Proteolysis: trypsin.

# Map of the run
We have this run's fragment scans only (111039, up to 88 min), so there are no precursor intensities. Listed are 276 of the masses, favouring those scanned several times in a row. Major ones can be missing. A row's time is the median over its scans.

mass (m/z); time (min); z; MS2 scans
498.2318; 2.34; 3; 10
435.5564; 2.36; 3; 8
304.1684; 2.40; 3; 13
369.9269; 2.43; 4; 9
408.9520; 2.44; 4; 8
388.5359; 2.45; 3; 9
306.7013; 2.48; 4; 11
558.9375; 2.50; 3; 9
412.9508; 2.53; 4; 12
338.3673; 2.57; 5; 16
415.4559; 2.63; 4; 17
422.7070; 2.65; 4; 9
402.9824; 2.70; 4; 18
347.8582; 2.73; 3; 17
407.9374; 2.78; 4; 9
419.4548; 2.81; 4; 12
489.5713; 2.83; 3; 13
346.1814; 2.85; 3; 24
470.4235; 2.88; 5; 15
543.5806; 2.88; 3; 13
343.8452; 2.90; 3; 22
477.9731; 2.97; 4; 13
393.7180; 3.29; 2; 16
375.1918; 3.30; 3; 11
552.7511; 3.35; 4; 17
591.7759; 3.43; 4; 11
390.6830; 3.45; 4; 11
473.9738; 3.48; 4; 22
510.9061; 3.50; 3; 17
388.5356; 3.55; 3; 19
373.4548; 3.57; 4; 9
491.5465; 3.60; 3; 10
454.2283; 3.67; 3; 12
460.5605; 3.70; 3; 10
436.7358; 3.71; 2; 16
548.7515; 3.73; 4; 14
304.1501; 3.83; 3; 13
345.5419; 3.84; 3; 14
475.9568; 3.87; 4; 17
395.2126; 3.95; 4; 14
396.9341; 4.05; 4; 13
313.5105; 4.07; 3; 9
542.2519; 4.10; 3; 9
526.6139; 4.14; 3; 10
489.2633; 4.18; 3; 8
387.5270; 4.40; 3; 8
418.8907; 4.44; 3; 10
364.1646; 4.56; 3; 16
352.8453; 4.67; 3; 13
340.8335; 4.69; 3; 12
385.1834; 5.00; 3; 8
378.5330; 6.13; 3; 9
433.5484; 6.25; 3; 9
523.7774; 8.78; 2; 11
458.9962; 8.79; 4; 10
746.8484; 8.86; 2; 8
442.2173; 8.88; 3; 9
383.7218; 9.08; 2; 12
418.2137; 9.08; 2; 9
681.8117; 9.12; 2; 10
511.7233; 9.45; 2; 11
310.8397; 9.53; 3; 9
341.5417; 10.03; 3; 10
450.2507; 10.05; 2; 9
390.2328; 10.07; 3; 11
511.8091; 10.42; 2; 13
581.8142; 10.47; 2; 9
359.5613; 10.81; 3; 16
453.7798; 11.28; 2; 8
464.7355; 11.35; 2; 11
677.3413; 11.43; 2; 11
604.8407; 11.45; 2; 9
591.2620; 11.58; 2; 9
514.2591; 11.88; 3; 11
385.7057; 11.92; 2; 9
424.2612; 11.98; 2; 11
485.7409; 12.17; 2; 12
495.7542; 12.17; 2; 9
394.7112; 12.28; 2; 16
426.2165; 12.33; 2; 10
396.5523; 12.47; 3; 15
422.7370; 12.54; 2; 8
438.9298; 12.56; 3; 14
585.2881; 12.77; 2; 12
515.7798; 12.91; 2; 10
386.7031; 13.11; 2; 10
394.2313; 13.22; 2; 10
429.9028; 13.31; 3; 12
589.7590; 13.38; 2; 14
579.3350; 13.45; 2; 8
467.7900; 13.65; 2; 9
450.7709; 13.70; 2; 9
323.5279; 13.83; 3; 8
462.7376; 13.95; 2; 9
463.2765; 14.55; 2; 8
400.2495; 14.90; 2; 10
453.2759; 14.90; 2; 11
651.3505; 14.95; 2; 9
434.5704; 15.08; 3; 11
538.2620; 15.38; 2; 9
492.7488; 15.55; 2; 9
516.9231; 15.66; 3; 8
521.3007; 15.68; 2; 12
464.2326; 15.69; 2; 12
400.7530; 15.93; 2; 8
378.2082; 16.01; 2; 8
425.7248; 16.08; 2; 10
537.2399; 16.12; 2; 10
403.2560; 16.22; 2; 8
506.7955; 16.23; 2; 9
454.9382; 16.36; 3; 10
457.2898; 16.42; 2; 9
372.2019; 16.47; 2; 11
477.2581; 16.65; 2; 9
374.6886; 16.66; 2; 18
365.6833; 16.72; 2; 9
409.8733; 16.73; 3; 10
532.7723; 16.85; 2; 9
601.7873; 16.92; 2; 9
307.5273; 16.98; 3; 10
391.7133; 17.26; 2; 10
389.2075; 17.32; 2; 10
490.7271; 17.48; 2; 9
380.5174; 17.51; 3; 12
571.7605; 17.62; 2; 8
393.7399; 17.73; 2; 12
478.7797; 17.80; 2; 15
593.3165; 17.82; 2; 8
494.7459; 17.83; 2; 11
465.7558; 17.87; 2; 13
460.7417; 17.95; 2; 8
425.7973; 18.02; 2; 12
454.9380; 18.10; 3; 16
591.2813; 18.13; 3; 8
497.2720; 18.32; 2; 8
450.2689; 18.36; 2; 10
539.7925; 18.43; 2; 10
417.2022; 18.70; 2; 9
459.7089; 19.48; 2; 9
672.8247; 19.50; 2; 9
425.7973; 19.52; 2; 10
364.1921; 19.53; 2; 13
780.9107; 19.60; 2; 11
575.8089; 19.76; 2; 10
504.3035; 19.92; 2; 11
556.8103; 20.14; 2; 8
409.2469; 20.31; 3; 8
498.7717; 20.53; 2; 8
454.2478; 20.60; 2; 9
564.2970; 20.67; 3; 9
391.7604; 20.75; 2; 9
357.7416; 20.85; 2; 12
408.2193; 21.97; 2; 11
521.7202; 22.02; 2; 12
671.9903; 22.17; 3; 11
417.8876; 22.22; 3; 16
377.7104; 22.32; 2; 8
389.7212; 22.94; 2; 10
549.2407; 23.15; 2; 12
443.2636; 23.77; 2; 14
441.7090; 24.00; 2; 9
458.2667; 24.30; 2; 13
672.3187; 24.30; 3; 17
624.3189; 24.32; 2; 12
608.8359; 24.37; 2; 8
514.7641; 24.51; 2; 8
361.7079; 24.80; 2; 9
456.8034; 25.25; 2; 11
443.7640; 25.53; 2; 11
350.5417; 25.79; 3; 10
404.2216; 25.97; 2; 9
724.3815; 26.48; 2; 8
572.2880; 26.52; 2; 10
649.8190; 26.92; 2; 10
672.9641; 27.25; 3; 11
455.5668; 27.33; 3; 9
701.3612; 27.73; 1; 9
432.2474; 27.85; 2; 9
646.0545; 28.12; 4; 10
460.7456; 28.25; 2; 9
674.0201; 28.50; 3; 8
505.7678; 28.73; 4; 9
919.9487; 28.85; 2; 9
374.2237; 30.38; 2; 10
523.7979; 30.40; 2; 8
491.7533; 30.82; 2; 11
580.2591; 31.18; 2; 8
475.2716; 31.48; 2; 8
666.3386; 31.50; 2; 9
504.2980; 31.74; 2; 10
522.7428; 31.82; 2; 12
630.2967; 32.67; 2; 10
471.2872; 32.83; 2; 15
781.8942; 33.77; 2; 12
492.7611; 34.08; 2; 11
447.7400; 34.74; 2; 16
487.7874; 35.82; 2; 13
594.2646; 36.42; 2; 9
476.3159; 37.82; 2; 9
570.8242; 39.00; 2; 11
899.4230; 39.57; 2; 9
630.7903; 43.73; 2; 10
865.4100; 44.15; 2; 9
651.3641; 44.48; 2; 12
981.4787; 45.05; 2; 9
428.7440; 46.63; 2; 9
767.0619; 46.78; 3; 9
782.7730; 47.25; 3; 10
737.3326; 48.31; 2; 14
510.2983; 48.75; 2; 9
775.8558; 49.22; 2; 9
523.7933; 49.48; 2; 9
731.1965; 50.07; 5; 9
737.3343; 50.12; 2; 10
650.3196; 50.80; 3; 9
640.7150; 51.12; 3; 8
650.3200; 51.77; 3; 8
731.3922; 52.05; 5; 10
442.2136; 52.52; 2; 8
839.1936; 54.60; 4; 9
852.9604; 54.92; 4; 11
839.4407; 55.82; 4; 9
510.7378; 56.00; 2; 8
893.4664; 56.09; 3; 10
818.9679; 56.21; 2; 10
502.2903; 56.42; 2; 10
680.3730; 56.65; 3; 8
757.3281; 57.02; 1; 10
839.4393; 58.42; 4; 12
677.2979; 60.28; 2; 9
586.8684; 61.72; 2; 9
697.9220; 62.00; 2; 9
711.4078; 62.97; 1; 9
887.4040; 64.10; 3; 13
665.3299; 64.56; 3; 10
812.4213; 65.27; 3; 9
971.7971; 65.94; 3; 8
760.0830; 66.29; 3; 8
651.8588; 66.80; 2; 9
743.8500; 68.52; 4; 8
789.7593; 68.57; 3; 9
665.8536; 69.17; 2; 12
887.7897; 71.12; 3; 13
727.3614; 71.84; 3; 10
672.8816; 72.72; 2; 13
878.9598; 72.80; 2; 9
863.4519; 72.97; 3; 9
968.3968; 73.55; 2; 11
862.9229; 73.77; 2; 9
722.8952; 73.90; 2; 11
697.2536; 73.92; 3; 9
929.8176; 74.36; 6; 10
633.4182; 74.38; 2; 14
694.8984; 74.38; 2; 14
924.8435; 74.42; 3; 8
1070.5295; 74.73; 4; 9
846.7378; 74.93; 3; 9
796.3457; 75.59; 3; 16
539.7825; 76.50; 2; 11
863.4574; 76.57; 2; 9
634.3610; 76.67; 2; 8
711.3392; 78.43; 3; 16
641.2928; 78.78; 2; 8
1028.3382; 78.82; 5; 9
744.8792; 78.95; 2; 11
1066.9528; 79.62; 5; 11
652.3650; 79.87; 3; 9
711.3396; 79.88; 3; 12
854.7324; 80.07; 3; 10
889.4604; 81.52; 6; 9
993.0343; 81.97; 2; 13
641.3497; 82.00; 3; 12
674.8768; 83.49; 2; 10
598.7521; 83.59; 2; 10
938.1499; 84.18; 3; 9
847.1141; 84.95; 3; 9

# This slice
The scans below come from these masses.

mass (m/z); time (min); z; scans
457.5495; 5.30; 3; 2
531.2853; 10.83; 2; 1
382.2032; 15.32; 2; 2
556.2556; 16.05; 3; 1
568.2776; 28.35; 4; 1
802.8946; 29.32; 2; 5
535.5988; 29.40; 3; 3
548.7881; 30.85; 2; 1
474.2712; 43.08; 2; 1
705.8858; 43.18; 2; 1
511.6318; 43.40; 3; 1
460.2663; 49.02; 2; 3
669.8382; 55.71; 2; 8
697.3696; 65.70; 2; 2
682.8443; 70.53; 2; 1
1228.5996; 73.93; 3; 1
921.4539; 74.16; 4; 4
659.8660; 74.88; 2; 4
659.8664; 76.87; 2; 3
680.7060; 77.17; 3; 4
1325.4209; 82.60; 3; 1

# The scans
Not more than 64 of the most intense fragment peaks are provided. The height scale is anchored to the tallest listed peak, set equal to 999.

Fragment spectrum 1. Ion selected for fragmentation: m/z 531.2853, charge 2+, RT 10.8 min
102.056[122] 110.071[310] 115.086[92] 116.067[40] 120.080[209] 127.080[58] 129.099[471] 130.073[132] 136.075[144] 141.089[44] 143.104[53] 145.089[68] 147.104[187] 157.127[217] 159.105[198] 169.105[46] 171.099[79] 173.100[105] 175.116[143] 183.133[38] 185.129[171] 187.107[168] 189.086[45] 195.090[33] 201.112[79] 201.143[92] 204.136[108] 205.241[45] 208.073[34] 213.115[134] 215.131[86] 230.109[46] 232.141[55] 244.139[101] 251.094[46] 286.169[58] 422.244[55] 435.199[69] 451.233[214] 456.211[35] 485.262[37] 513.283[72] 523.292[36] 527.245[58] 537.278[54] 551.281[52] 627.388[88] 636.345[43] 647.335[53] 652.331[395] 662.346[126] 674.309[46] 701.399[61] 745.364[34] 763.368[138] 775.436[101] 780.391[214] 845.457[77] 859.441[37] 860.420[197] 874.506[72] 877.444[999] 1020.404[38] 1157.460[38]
Matches:
1. LAPQTEAFGK 99%
Ion assignments: 102.056 [imm E] | 120.080 [imm F] | 185.129 [b2] | 187.107 [y2-NH3] | 204.136 [y2] | 422.244 [y4] | 456.211 [int. PQTE] | 527.245 [int. PQTEA] | 551.281 [y5] | 652.331 [y6] | 763.368 [y7-NH3] | 780.391 [y7] | 859.441 [y8-H2O] | 860.420 [y8-NH3] | 877.444 [y8]

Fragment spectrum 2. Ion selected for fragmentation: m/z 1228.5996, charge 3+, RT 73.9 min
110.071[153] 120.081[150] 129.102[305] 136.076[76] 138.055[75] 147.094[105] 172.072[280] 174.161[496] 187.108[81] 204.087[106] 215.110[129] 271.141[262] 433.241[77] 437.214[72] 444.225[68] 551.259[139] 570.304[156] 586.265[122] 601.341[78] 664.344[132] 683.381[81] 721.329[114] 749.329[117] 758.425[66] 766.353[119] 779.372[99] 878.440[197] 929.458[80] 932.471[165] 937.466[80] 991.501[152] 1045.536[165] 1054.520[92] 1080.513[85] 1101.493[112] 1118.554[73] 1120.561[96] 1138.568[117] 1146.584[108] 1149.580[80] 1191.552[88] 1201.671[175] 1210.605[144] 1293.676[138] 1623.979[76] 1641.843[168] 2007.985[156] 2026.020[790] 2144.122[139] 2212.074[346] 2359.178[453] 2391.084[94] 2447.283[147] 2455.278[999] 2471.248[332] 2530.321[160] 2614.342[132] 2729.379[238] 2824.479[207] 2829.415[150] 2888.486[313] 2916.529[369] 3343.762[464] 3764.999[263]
Matches:
1. GNVFANYSTGSILFGEPATN(deam)AQHSFFQLIHQGTK at M+1 85%
Ion assignments: 110.071 [imm H] | 120.081 [imm F] | 129.102 [y1-H2O] | 136.076 [imm Y] | 172.072 [b2] | 271.141 [b3] | 433.241 [y4] | 570.304 [y5] | 586.265 [b6-NH3] | 683.381 [y6] | 749.329 [b7-NH3] | 766.353 [b7] | 929.458 [y16++] | 1641.843 [y14] | 2007.985 [y18-H2O] | 2026.020 [y18] | 2212.074 [y20] | 2359.178 [y21] | 2729.379 [y25]

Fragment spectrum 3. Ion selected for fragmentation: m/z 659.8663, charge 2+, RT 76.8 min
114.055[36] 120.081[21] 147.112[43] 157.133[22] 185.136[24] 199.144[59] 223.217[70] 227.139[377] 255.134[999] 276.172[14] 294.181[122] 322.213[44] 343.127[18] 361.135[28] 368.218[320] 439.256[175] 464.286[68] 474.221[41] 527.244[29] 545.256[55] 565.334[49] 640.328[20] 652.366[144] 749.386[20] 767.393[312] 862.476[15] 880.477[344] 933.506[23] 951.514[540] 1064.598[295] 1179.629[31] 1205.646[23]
Matches:
1. (+26)-IDIAIDSTGIFK 85%
Ion assignments: 120.081 [imm F] | 147.112 [y1] | 227.139 [a2] | 255.134 [b2] | 276.172 [y2-H2O] | 294.181 [y2] | 361.135 [int. DSTG] | 368.218 [b3] | 439.256 [b4] | 464.286 [y4] | 565.334 [y5] | 652.366 [y6] | 749.386 [y7-H2O] | 767.393 [y7] | 880.477 [y8] | 933.506 [y9-H2O] | 951.514 [y9] | 1064.598 [y10] | 1179.629 [y11]

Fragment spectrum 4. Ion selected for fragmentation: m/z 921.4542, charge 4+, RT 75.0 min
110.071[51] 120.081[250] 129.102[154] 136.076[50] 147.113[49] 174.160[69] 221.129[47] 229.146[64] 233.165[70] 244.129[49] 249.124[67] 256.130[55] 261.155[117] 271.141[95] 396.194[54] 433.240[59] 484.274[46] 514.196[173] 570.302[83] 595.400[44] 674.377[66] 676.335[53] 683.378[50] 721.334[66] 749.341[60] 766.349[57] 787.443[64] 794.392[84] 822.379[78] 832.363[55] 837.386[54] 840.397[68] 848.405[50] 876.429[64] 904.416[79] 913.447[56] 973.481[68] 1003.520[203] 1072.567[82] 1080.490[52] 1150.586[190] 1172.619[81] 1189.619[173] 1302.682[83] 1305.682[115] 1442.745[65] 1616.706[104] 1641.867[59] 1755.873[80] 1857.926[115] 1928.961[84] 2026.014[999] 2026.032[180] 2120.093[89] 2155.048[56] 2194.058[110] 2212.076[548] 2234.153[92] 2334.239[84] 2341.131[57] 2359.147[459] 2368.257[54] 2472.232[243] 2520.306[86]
Matches:
1. GNVFANYSTGSILFGEPATN(deam)AQHSFFQLIHQGTK 40%
2. GNVFANYSTGSILFGEPATN(deam)AQHSFFQLLHQGTK 40%
Ion assignments for the leading candidate: 110.071 [imm H] | 120.081 [imm F] | 129.102 [y1-H2O] | 136.076 [imm Y] | 147.113 [y1] | 271.141 [b3] | 433.240 [y4] | 570.302 [y5] | 683.378 [y6] | 766.349 [b7] | 1305.682 [y11] | 1442.745 [y12] | 1641.867 [y14] | 1857.926 [y16] | 1928.961 [y17] | 2026.014 [y18] | 2155.048 [y19] | 2194.058 [y20-H2O] | 2212.076 [y20] | 2341.131 [y21-H2O] | 2359.147 [y21] | 2472.232 [y22]

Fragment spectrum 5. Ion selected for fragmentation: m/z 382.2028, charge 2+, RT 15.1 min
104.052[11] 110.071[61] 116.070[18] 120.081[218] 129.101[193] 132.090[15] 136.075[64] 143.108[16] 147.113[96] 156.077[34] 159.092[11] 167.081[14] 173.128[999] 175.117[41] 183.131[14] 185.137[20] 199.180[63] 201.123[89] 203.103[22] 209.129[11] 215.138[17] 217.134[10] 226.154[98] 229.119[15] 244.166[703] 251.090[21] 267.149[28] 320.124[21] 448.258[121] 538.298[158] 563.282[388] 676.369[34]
Matches:
1. SLDGFPK 98%
Ion assignments: 120.081 [imm F] | 129.101 [y1-H2O] | 147.113 [y1] | 173.128 [a2] | 201.123 [b2] | 226.154 [y2-H2O] | 229.119 [int. LD] | 244.166 [y2] | 320.124 [int. DGF] | 448.258 [y4] | 563.282 [y5] | 676.369 [y6]

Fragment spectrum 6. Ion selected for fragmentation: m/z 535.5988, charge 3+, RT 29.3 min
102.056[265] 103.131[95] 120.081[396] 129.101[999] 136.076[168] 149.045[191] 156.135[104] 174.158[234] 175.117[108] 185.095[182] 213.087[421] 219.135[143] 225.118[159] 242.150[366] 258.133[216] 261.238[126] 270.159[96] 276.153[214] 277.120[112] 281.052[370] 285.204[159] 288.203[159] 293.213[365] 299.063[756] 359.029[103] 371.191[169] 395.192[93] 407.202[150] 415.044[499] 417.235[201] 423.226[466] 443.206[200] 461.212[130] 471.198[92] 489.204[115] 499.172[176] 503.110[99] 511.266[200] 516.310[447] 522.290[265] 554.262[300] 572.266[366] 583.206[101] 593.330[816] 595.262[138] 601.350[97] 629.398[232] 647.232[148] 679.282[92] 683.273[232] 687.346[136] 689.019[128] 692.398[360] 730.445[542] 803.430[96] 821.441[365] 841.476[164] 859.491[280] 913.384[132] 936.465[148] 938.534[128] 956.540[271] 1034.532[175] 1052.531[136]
Matches:
1. LQESNPDEVAVFEK 99%
Ion assignments: 102.056 [imm E] | 120.081 [imm F] | 129.101 [y1-H2O] | 242.150 [b2] | 276.153 [y2] | 371.191 [b3] | 423.226 [y3] | 522.290 [y4] | 554.262 [b5-H2O] | 572.266 [b5] | 593.330 [y5] | 692.398 [y6] | 803.430 [y7-H2O] | 821.441 [y7] | 913.384 [b8] | 936.465 [y8]

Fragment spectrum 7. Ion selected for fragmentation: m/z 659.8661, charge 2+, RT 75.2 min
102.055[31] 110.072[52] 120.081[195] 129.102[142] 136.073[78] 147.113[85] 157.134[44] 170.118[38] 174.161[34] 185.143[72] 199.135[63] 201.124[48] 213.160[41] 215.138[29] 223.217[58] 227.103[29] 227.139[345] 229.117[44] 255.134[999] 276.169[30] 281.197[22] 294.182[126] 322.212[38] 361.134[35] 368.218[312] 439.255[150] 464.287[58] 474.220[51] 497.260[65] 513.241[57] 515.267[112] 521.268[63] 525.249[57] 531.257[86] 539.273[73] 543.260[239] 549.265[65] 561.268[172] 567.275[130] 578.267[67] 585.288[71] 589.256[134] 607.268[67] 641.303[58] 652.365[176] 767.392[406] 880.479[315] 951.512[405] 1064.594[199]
The same precursor as scan 3, but 2 min earlier. Shared peaks include that scan's y1, y2, y4, y6, y7, y8, y9 and y10.
Matches:
1. (+26)-IDIAIDSTGIFK 85%
Ion assignments: 120.081 [imm F] | 129.102 [y1-H2O] | 147.113 [y1] | 201.124 [int. DI-CO] | 227.139 [a2] | 229.117 [int. DI] | 255.134 [b2] | 276.169 [y2-H2O] | 294.182 [y2] | 361.134 [int. DSTG] | 368.218 [b3] | 439.255 [b4] | 464.287 [y4] | 652.365 [y6] | 767.392 [y7] | 880.479 [y8] | 951.512 [y9] | 1064.594 [y10]

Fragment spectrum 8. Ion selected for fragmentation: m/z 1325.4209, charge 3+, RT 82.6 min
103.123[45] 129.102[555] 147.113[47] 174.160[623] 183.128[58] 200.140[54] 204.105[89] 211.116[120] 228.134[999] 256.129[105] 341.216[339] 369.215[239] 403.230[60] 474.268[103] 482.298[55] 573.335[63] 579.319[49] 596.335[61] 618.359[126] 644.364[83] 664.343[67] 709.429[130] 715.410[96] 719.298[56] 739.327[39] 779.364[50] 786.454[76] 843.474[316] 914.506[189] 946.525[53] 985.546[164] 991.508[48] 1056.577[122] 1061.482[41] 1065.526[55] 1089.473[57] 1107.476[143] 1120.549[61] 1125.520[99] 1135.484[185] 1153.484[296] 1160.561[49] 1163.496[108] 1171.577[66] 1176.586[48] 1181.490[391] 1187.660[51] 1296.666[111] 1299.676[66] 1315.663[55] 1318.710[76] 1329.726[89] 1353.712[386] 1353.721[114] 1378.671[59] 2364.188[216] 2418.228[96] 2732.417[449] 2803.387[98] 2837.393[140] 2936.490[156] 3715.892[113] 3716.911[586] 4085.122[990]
Matches: not identified

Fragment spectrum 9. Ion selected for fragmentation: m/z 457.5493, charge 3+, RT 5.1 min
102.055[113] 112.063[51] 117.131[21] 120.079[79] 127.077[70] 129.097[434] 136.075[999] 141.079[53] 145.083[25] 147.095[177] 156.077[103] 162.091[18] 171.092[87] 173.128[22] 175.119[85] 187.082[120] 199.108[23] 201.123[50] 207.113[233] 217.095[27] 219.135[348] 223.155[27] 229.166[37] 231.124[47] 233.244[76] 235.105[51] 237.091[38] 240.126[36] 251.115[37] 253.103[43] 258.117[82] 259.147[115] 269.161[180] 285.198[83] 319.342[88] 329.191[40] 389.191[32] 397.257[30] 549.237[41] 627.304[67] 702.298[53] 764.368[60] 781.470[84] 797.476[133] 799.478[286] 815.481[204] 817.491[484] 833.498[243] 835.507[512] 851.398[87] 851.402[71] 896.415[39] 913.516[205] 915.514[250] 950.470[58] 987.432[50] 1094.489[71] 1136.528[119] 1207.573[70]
Matches:
1. YAGEVSHDDKHI 98%
Ion assignments: 102.055 [imm E] | 136.075 [imm Y] | 207.113 [a2] | 217.095 [b2-H2O] | 235.105 [b2] | 269.161 [y2] | 397.257 [y3] | 627.304 [y5] | 764.368 [y6] | 851.402 [y7] | 950.470 [y8] | 1136.528 [y10] | 1207.573 [y11]

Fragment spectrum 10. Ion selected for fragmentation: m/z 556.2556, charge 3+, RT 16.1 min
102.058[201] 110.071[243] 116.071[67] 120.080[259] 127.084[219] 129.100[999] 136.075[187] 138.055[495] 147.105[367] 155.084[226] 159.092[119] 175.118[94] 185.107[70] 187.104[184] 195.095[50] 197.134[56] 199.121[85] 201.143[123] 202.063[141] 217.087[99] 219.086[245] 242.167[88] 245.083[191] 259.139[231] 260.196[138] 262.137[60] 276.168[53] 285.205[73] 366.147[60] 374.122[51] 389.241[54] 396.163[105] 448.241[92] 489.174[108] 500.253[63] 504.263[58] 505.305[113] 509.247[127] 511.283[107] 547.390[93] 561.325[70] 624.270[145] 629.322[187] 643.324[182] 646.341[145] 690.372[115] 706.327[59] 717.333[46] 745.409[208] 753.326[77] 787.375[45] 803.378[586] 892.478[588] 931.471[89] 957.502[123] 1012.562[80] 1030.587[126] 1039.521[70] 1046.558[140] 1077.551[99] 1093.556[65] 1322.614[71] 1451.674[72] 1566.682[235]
Matches:
1. VDEEDFKPSDDELK at M+1 99%
Ion assignments: 120.080 [imm F] | 260.196 [y2] | 389.241 [y3] | 504.263 [y4] | 706.327 [y6] | 717.333 [y12-H2O++] | 803.378 [y7] | 931.471 [y8] | 1322.614 [y11] | 1566.682 [y13]

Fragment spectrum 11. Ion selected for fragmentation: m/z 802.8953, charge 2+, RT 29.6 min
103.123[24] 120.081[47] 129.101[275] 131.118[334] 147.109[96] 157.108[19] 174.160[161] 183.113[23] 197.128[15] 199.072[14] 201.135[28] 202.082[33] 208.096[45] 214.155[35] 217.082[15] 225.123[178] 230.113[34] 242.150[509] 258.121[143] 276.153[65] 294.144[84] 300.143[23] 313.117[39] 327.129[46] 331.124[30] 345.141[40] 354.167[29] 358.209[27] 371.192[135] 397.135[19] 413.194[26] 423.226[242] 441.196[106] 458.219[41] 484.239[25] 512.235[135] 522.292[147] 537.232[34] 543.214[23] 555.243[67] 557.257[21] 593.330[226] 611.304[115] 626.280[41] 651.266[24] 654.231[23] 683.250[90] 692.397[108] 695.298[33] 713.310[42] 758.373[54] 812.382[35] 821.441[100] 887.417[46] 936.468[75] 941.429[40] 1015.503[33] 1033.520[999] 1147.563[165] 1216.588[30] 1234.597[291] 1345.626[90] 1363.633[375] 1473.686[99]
Same neutral mass as scan 6, in a different charge state and at about the same time. Recurring here: that scan's b3, y2, y3, y4, y5, y6, y7 and y8.
Matches:
1. LQESNPDEVAVFEK 99%
Ion assignments: 120.081 [imm F] | 129.101 [y1-H2O] | 199.072 [int. ES-H2O] | 202.082 [int. SN] | 214.155 [a2] | 217.082 [int. ES] | 225.123 [b2-NH3] | 242.150 [b2] | 276.153 [y2] | 313.117 [int. ESN-H2O] | 327.129 [int. NPD] | 331.124 [int. ESN] | 345.141 [int. QES] | 354.167 [b3-NH3] | 371.192 [b3] | 423.226 [y3] | 441.196 [b4-NH3] | 512.235 [int. PDEVA] | 522.292 [y4] | 555.243 [b5-NH3] | 593.330 [y5] | 611.304 [int. PDEVAV] | 692.397 [y6] | 821.441 [y7] | 936.468 [y8] | 1015.503 [y9-H2O] | 1033.520 [y9] | 1147.563 [y10] | 1216.588 [y11-H2O] | 1234.597 [y11] | 1345.626 [y12-H2O] | 1363.633 [y12] | 1473.686 [y13-H2O]

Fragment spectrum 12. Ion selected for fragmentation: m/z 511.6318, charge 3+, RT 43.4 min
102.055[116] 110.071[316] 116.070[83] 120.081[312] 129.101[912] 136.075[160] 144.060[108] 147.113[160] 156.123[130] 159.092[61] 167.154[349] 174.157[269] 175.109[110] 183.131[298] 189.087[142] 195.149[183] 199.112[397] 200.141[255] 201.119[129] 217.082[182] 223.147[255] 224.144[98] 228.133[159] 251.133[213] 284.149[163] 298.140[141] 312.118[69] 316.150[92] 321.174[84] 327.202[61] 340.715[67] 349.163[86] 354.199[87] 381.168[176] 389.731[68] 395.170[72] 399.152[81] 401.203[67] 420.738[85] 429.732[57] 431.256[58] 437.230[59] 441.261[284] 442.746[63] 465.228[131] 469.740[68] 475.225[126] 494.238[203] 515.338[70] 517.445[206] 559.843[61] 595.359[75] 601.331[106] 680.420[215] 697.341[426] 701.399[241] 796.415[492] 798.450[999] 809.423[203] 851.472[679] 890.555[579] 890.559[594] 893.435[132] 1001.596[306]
Matches:
1. DTVVVEPLGHVVLR 60%
Ion assignments: 102.055 [imm E] | 110.071 [imm H] | 189.087 [a2] | 217.082 [b2] | 298.140 [b3-H2O] | 316.150 [b3] | 340.715 [y6++] | 559.843 [y10++] | 680.420 [y6] | 890.555 [y8] | 1001.596 [y9-H2O]

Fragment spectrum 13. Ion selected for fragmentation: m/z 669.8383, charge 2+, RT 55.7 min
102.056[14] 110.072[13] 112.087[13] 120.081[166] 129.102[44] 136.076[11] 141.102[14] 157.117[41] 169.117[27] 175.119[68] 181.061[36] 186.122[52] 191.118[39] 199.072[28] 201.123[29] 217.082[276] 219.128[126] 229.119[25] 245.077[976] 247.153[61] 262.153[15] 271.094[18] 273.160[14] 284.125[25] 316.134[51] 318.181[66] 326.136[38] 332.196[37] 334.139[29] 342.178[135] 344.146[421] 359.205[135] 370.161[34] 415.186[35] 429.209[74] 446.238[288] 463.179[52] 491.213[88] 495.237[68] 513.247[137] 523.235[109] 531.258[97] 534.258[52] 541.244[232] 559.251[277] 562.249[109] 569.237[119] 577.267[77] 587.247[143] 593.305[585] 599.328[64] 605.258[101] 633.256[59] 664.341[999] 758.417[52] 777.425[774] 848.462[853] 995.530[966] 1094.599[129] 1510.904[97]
Matches:
1. DEVFALAFSPSR 99%
Ion assignments: 102.056 [imm E] | 112.087 [imm R-NH3] | 120.081 [imm F] | 175.119 [y1] | 201.123 [int. EV-CO] | 217.082 [a2] | 229.119 [int. EV] | 245.077 [b2] | 262.153 [y2] | 318.181 [int. VFA] | 326.136 [b3-H2O] | 332.196 [int. FAL] | 342.178 [y3-NH3] | 344.146 [b3] | 359.205 [y3] | 429.209 [y4-NH3] | 446.238 [y4] | 491.213 [b4] | 534.258 [a5] | 562.249 [b5] | 593.305 [y5] | 664.341 [y6] | 777.425 [y7] | 848.462 [y8] | 995.530 [y9] | 1094.599 [y10]

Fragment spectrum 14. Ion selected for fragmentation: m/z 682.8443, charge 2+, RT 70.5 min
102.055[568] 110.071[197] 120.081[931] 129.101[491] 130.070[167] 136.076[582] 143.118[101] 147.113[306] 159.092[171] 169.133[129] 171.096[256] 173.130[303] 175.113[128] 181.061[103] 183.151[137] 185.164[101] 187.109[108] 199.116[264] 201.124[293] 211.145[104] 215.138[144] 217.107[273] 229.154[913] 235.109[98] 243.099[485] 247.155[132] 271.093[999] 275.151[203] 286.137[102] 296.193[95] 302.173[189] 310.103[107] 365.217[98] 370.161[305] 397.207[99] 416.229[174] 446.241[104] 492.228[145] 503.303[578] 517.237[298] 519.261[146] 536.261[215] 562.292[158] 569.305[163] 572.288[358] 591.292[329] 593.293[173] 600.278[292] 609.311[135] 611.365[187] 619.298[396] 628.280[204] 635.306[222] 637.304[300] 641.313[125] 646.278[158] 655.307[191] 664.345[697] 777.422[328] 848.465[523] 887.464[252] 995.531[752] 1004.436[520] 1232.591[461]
Relative to scan 13, this peptide measures about 26.01 Da heavier. The peaks in common include scan 13's y4, y5, y6, y7, y8 and y9. Moved by the same mass: that scan's b2 to 271.093, b3 to 370.161, b4 to 517.237.
Matches:
1. (+26)-DEVFALAFSPSR 80%
Ion assignments: 102.055 [imm E] | 120.081 [imm F] | 243.099 [a2] | 271.093 [b2] | 370.161 [b3] | 416.229 [y8-NH3++] | 446.241 [y4] | 517.237 [b4] | 593.293 [y5] | 664.345 [y6] | 777.422 [y7] | 848.465 [y8] | 995.531 [y9]

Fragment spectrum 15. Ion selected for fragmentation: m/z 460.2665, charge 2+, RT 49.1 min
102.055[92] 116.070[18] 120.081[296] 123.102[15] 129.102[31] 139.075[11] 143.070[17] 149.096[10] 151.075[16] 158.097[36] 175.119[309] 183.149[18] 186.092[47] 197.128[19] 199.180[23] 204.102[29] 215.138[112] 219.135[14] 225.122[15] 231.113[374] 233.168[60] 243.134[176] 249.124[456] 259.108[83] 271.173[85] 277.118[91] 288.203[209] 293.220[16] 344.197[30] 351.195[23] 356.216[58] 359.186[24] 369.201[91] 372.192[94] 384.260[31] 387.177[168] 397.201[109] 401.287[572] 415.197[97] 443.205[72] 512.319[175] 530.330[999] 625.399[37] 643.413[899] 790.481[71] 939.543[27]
Matches:
1. EFLELIR 95%
Ion assignments: 102.055 [a1] | 120.081 [imm F] | 175.119 [y1] | 215.138 [int. LE-CO] | 225.122 [int. LE-H2O] | 243.134 [int. LE] | 249.124 [a2] | 259.108 [b2-H2O] | 271.173 [y2-NH3] | 277.118 [b2] | 288.203 [y2] | 356.216 [int. LEL] | 372.192 [b3-H2O] | 384.260 [y3-NH3] | 401.287 [y3] | 512.319 [y4-H2O] | 530.330 [y4] | 625.399 [y5-H2O] | 643.413 [y5] | 790.481 [y6]

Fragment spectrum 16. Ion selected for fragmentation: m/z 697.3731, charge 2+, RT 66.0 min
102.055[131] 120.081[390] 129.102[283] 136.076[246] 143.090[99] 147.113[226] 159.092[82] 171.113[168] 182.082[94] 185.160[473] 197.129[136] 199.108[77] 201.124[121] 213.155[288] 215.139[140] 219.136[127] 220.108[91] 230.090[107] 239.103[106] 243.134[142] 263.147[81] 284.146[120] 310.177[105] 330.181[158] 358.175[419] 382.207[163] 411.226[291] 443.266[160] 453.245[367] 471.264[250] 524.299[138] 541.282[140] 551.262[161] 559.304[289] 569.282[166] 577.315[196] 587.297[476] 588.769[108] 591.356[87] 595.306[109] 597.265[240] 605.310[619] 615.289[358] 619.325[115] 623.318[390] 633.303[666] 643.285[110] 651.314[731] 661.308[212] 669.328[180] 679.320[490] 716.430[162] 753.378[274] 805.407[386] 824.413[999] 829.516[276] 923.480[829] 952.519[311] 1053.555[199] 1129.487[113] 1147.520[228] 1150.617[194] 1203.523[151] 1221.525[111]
Matches:
1. (pyro)-QFVIVANDITYK 99%
Ion assignments: 120.081 [imm F] | 129.102 [y1-H2O] | 136.076 [imm Y] | 147.113 [y1] | 310.177 [y2] | 330.181 [a3] | 358.175 [b3] | 411.226 [y3] | 443.266 [a4] | 453.245 [b4-H2O] | 471.264 [b4] | 524.299 [y4] | 753.378 [y6] | 824.413 [y7] | 923.480 [y8]

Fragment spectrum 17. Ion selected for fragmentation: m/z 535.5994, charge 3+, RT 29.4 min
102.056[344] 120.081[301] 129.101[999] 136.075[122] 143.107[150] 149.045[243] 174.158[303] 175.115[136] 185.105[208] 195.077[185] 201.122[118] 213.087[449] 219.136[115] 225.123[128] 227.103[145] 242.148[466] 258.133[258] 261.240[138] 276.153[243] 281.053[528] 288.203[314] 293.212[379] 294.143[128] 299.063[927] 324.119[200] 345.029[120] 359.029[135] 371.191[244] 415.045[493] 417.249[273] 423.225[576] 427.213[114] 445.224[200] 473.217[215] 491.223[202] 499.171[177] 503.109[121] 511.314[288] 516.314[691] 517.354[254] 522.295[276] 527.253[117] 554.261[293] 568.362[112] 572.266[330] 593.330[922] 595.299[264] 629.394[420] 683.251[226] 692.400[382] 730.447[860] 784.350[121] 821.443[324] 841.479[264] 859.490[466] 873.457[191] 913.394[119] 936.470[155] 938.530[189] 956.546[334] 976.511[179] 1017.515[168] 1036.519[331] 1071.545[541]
The same neutral mass as scan 11, at another charge and at about the same time. The peaks in common include that scan's b3, y2, y3, y4, y5, y6, y7 and y8.
Matches:
1. LQESNPDEVAVFEK 99%
Ion assignments: 102.056 [imm E] | 120.081 [imm F] | 225.123 [b2-NH3] | 242.148 [b2] | 276.153 [y2] | 371.191 [b3] | 417.249 [int. VAVF] | 423.225 [y3] | 522.295 [y4] | 554.261 [b5-H2O] | 572.266 [b5] | 593.330 [y5] | 692.400 [y6] | 784.350 [b7] | 821.443 [y7] | 913.394 [b8] | 936.470 [y8]

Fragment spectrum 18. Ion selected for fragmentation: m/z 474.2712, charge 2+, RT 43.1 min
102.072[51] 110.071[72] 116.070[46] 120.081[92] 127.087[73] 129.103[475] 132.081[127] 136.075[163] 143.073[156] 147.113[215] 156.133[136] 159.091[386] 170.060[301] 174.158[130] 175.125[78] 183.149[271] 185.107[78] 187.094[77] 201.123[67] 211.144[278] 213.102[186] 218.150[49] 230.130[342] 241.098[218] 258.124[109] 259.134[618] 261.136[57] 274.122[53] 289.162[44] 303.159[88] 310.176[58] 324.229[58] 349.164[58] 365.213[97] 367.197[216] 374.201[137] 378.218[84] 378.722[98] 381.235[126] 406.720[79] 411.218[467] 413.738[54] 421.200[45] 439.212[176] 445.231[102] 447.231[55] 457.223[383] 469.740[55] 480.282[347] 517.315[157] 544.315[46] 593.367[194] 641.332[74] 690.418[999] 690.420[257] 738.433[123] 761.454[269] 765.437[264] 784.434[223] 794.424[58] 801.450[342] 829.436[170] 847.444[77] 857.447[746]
Matches:
1. WAPLLGYK 99%
Ion assignments: 129.103 [y1-H2O] | 136.075 [imm Y] | 147.113 [y1] | 159.091 [imm W] | 230.130 [a2] | 258.124 [b2] | 310.176 [y2] | 324.229 [int. PLL] | 367.197 [y3] | 381.235 [y7++] | 480.282 [y4] | 544.315 [int. PLLGY] | 593.367 [y5] | 690.418 [y6] | 761.454 [y7]

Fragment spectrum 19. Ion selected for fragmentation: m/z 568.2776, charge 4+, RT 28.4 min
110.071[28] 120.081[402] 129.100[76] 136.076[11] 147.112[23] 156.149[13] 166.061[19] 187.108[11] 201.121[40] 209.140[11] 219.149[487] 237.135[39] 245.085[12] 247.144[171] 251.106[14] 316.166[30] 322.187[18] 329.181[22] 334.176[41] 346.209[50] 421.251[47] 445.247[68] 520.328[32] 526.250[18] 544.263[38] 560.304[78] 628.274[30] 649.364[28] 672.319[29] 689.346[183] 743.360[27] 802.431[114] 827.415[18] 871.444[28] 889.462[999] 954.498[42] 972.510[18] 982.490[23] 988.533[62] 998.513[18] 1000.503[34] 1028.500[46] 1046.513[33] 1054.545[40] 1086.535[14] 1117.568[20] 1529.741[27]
Matches:
1. VHFEDLDEAKHDGQEVVFR 90%
Ion assignments: 110.071 [imm H] | 120.081 [imm F] | 209.140 [a2] | 237.135 [b2] | 322.187 [y2] | 421.251 [y3] | 520.328 [y4] | 628.274 [b5] | 649.364 [y5] | 1086.535 [y9] | 1529.741 [y13]
Probably co-isolated: FVSLEDVQAK, 2+, precursor 568.30. Ions: 147.112 [y1] | 247.144 [b2] | 334.176 [b3] | 346.209 [y3] | 560.304 [y5] | 689.346 [y6] | 802.431 [y7] | 889.462 [y8] | 988.533 [y9]

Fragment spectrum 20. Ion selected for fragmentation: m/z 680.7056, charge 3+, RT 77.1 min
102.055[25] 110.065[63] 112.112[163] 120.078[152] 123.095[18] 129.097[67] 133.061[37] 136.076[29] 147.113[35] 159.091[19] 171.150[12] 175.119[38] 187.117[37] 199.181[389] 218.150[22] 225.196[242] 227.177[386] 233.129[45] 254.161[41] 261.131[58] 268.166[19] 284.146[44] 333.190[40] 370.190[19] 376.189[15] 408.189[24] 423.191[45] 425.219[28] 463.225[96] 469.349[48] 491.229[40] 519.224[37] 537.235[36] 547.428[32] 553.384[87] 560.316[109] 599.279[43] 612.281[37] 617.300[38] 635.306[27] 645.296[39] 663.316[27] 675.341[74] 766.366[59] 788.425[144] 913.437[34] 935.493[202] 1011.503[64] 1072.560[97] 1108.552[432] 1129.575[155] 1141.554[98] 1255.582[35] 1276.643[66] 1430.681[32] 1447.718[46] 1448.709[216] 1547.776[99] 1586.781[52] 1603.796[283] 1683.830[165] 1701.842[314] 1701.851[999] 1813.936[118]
Matches:
1. LILPGVGNFGHFLDNLASR 99%
Ion assignments: 120.078 [imm F] | 175.119 [y1] | 199.181 [a2] | 227.177 [b2] | 268.166 [int. LPG] | 333.190 [y3] | 376.189 [int. FLD] | 560.316 [y5] | 675.341 [y6] | 788.425 [y7] | 935.493 [y8] | 1072.560 [y9] | 1129.575 [y10] | 1276.643 [y11] | 1430.681 [y13-NH3] | 1447.718 [y13] | 1586.781 [y15-NH3] | 1603.796 [y15] | 1683.830 [y16-NH3] | 1813.936 [y17]

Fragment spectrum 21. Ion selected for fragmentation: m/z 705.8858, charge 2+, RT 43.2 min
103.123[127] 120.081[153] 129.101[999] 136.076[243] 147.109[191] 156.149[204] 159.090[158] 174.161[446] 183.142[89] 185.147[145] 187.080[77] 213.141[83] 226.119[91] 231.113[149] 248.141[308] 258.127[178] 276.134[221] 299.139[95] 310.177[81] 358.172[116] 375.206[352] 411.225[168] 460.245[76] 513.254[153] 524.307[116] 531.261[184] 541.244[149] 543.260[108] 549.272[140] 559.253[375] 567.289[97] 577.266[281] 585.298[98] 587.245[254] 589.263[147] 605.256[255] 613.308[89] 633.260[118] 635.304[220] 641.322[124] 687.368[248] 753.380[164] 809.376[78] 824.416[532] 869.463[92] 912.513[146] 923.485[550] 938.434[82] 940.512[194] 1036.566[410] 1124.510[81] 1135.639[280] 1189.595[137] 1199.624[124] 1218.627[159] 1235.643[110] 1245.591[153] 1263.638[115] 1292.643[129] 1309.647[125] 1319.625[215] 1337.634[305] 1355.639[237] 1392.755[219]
Against scan 16, this peptide measures about 17.03 Da heavier. The peaks in common include scan 16's y2, y3, y4, y6, y7 and y8. Moved by the same mass: that scan's b3 to 375.206.
Matches:
1. QFVIVANDITYK 99%
Ion assignments: 120.081 [imm F] | 129.101 [y1-H2O] | 136.076 [imm Y] | 248.141 [a2] | 258.127 [b2-H2O] | 276.134 [b2] | 310.177 [y2] | 375.206 [b3] | 411.225 [y3] | 524.307 [y4] | 753.380 [y6] | 824.416 [y7] | 923.485 [y8] | 1036.566 [y9] | 1135.639 [y10]

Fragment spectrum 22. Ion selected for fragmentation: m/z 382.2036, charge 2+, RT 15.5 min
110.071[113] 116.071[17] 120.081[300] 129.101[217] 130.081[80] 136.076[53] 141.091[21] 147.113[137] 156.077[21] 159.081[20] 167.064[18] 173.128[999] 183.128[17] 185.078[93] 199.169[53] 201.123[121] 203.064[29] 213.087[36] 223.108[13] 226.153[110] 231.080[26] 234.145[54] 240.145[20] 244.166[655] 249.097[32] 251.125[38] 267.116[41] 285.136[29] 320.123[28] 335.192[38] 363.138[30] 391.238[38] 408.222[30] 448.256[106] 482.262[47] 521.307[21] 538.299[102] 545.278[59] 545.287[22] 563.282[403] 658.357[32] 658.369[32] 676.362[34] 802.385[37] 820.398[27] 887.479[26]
The same precursor as scan 5 and at about the same time. Shared peaks include scan 5's b2, y1, y2, y4, y5 and y6.
Matches:
1. SLDGFPK 99%
Ion assignments: 120.081 [imm F] | 129.101 [y1-H2O] | 147.113 [y1] | 173.128 [a2] | 201.123 [b2] | 226.153 [y2-H2O] | 244.166 [y2] | 320.123 [int. DGF] | 391.238 [y3] | 448.256 [y4] | 563.282 [y5] | 658.357 [y6-H2O] | 676.362 [y6]

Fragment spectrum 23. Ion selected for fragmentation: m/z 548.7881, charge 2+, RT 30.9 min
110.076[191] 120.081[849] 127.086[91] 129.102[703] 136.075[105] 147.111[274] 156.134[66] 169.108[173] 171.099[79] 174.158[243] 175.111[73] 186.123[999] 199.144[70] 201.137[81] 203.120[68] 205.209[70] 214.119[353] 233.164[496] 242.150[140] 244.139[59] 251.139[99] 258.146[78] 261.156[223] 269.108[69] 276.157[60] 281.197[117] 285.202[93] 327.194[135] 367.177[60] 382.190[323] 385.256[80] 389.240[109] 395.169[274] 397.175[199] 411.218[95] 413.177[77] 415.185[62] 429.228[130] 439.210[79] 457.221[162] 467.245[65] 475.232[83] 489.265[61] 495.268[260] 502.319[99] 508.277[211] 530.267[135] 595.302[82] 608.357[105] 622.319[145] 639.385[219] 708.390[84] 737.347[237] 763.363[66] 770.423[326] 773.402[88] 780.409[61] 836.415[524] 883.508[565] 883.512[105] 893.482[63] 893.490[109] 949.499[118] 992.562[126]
Matches:
1. FLVDNPYTK 99%
Ion assignments: 120.081 [imm F] | 129.102 [y1-H2O] | 136.075 [imm Y] | 147.111 [y1] | 233.164 [a2] | 508.277 [y4] | 622.319 [y5] | 737.347 [y6] | 836.415 [y7] | 949.499 [y8]
Probably co-isolated: NVLMHIIEK, 2+, precursor 548.81. Ions: 214.119 [b2] | 276.157 [y2] | 389.240 [y3] | 595.302 [b5] | 639.385 [y5] | 708.390 [b6] | 770.423 [y6] | 883.508 [y7]

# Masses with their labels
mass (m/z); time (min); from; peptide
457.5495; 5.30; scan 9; YAGEVSHDDKHI
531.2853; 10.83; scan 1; LAPQTEAFGK
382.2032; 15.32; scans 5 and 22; SLDGFPK
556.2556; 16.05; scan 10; VDEEDFKPSDDELK at M+1
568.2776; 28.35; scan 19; VHFEDLDEAKHDGQEVVFR
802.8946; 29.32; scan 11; LQESNPDEVAVFEK
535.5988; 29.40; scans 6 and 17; LQESNPDEVAVFEK
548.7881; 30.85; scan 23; FLVDNPYTK
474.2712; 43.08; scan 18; WAPLLGYK
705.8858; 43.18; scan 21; QFVIVANDITYK
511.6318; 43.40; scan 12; DTVVVEPLGHVVLR (uncertain)
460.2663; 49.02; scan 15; EFLELIR
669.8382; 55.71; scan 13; DEVFALAFSPSR
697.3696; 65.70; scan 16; (pyro)-QFVIVANDITYK
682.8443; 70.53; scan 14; (+26)-DEVFALAFSPSR (uncertain)
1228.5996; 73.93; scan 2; GNVFANYSTGSILFGEPATN(deam)AQHSFFQLIHQGTK at M+1
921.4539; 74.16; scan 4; GNVFANYSTGSILFGEPATN(deam)AQHSFFQLIHQGTK (only a guess)
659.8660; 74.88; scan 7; (+26)-IDIAIDSTGIFK
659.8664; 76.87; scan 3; (+26)-IDIAIDSTGIFK
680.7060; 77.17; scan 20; LILPGVGNFGHFLDNLASR
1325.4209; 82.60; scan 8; unlabelled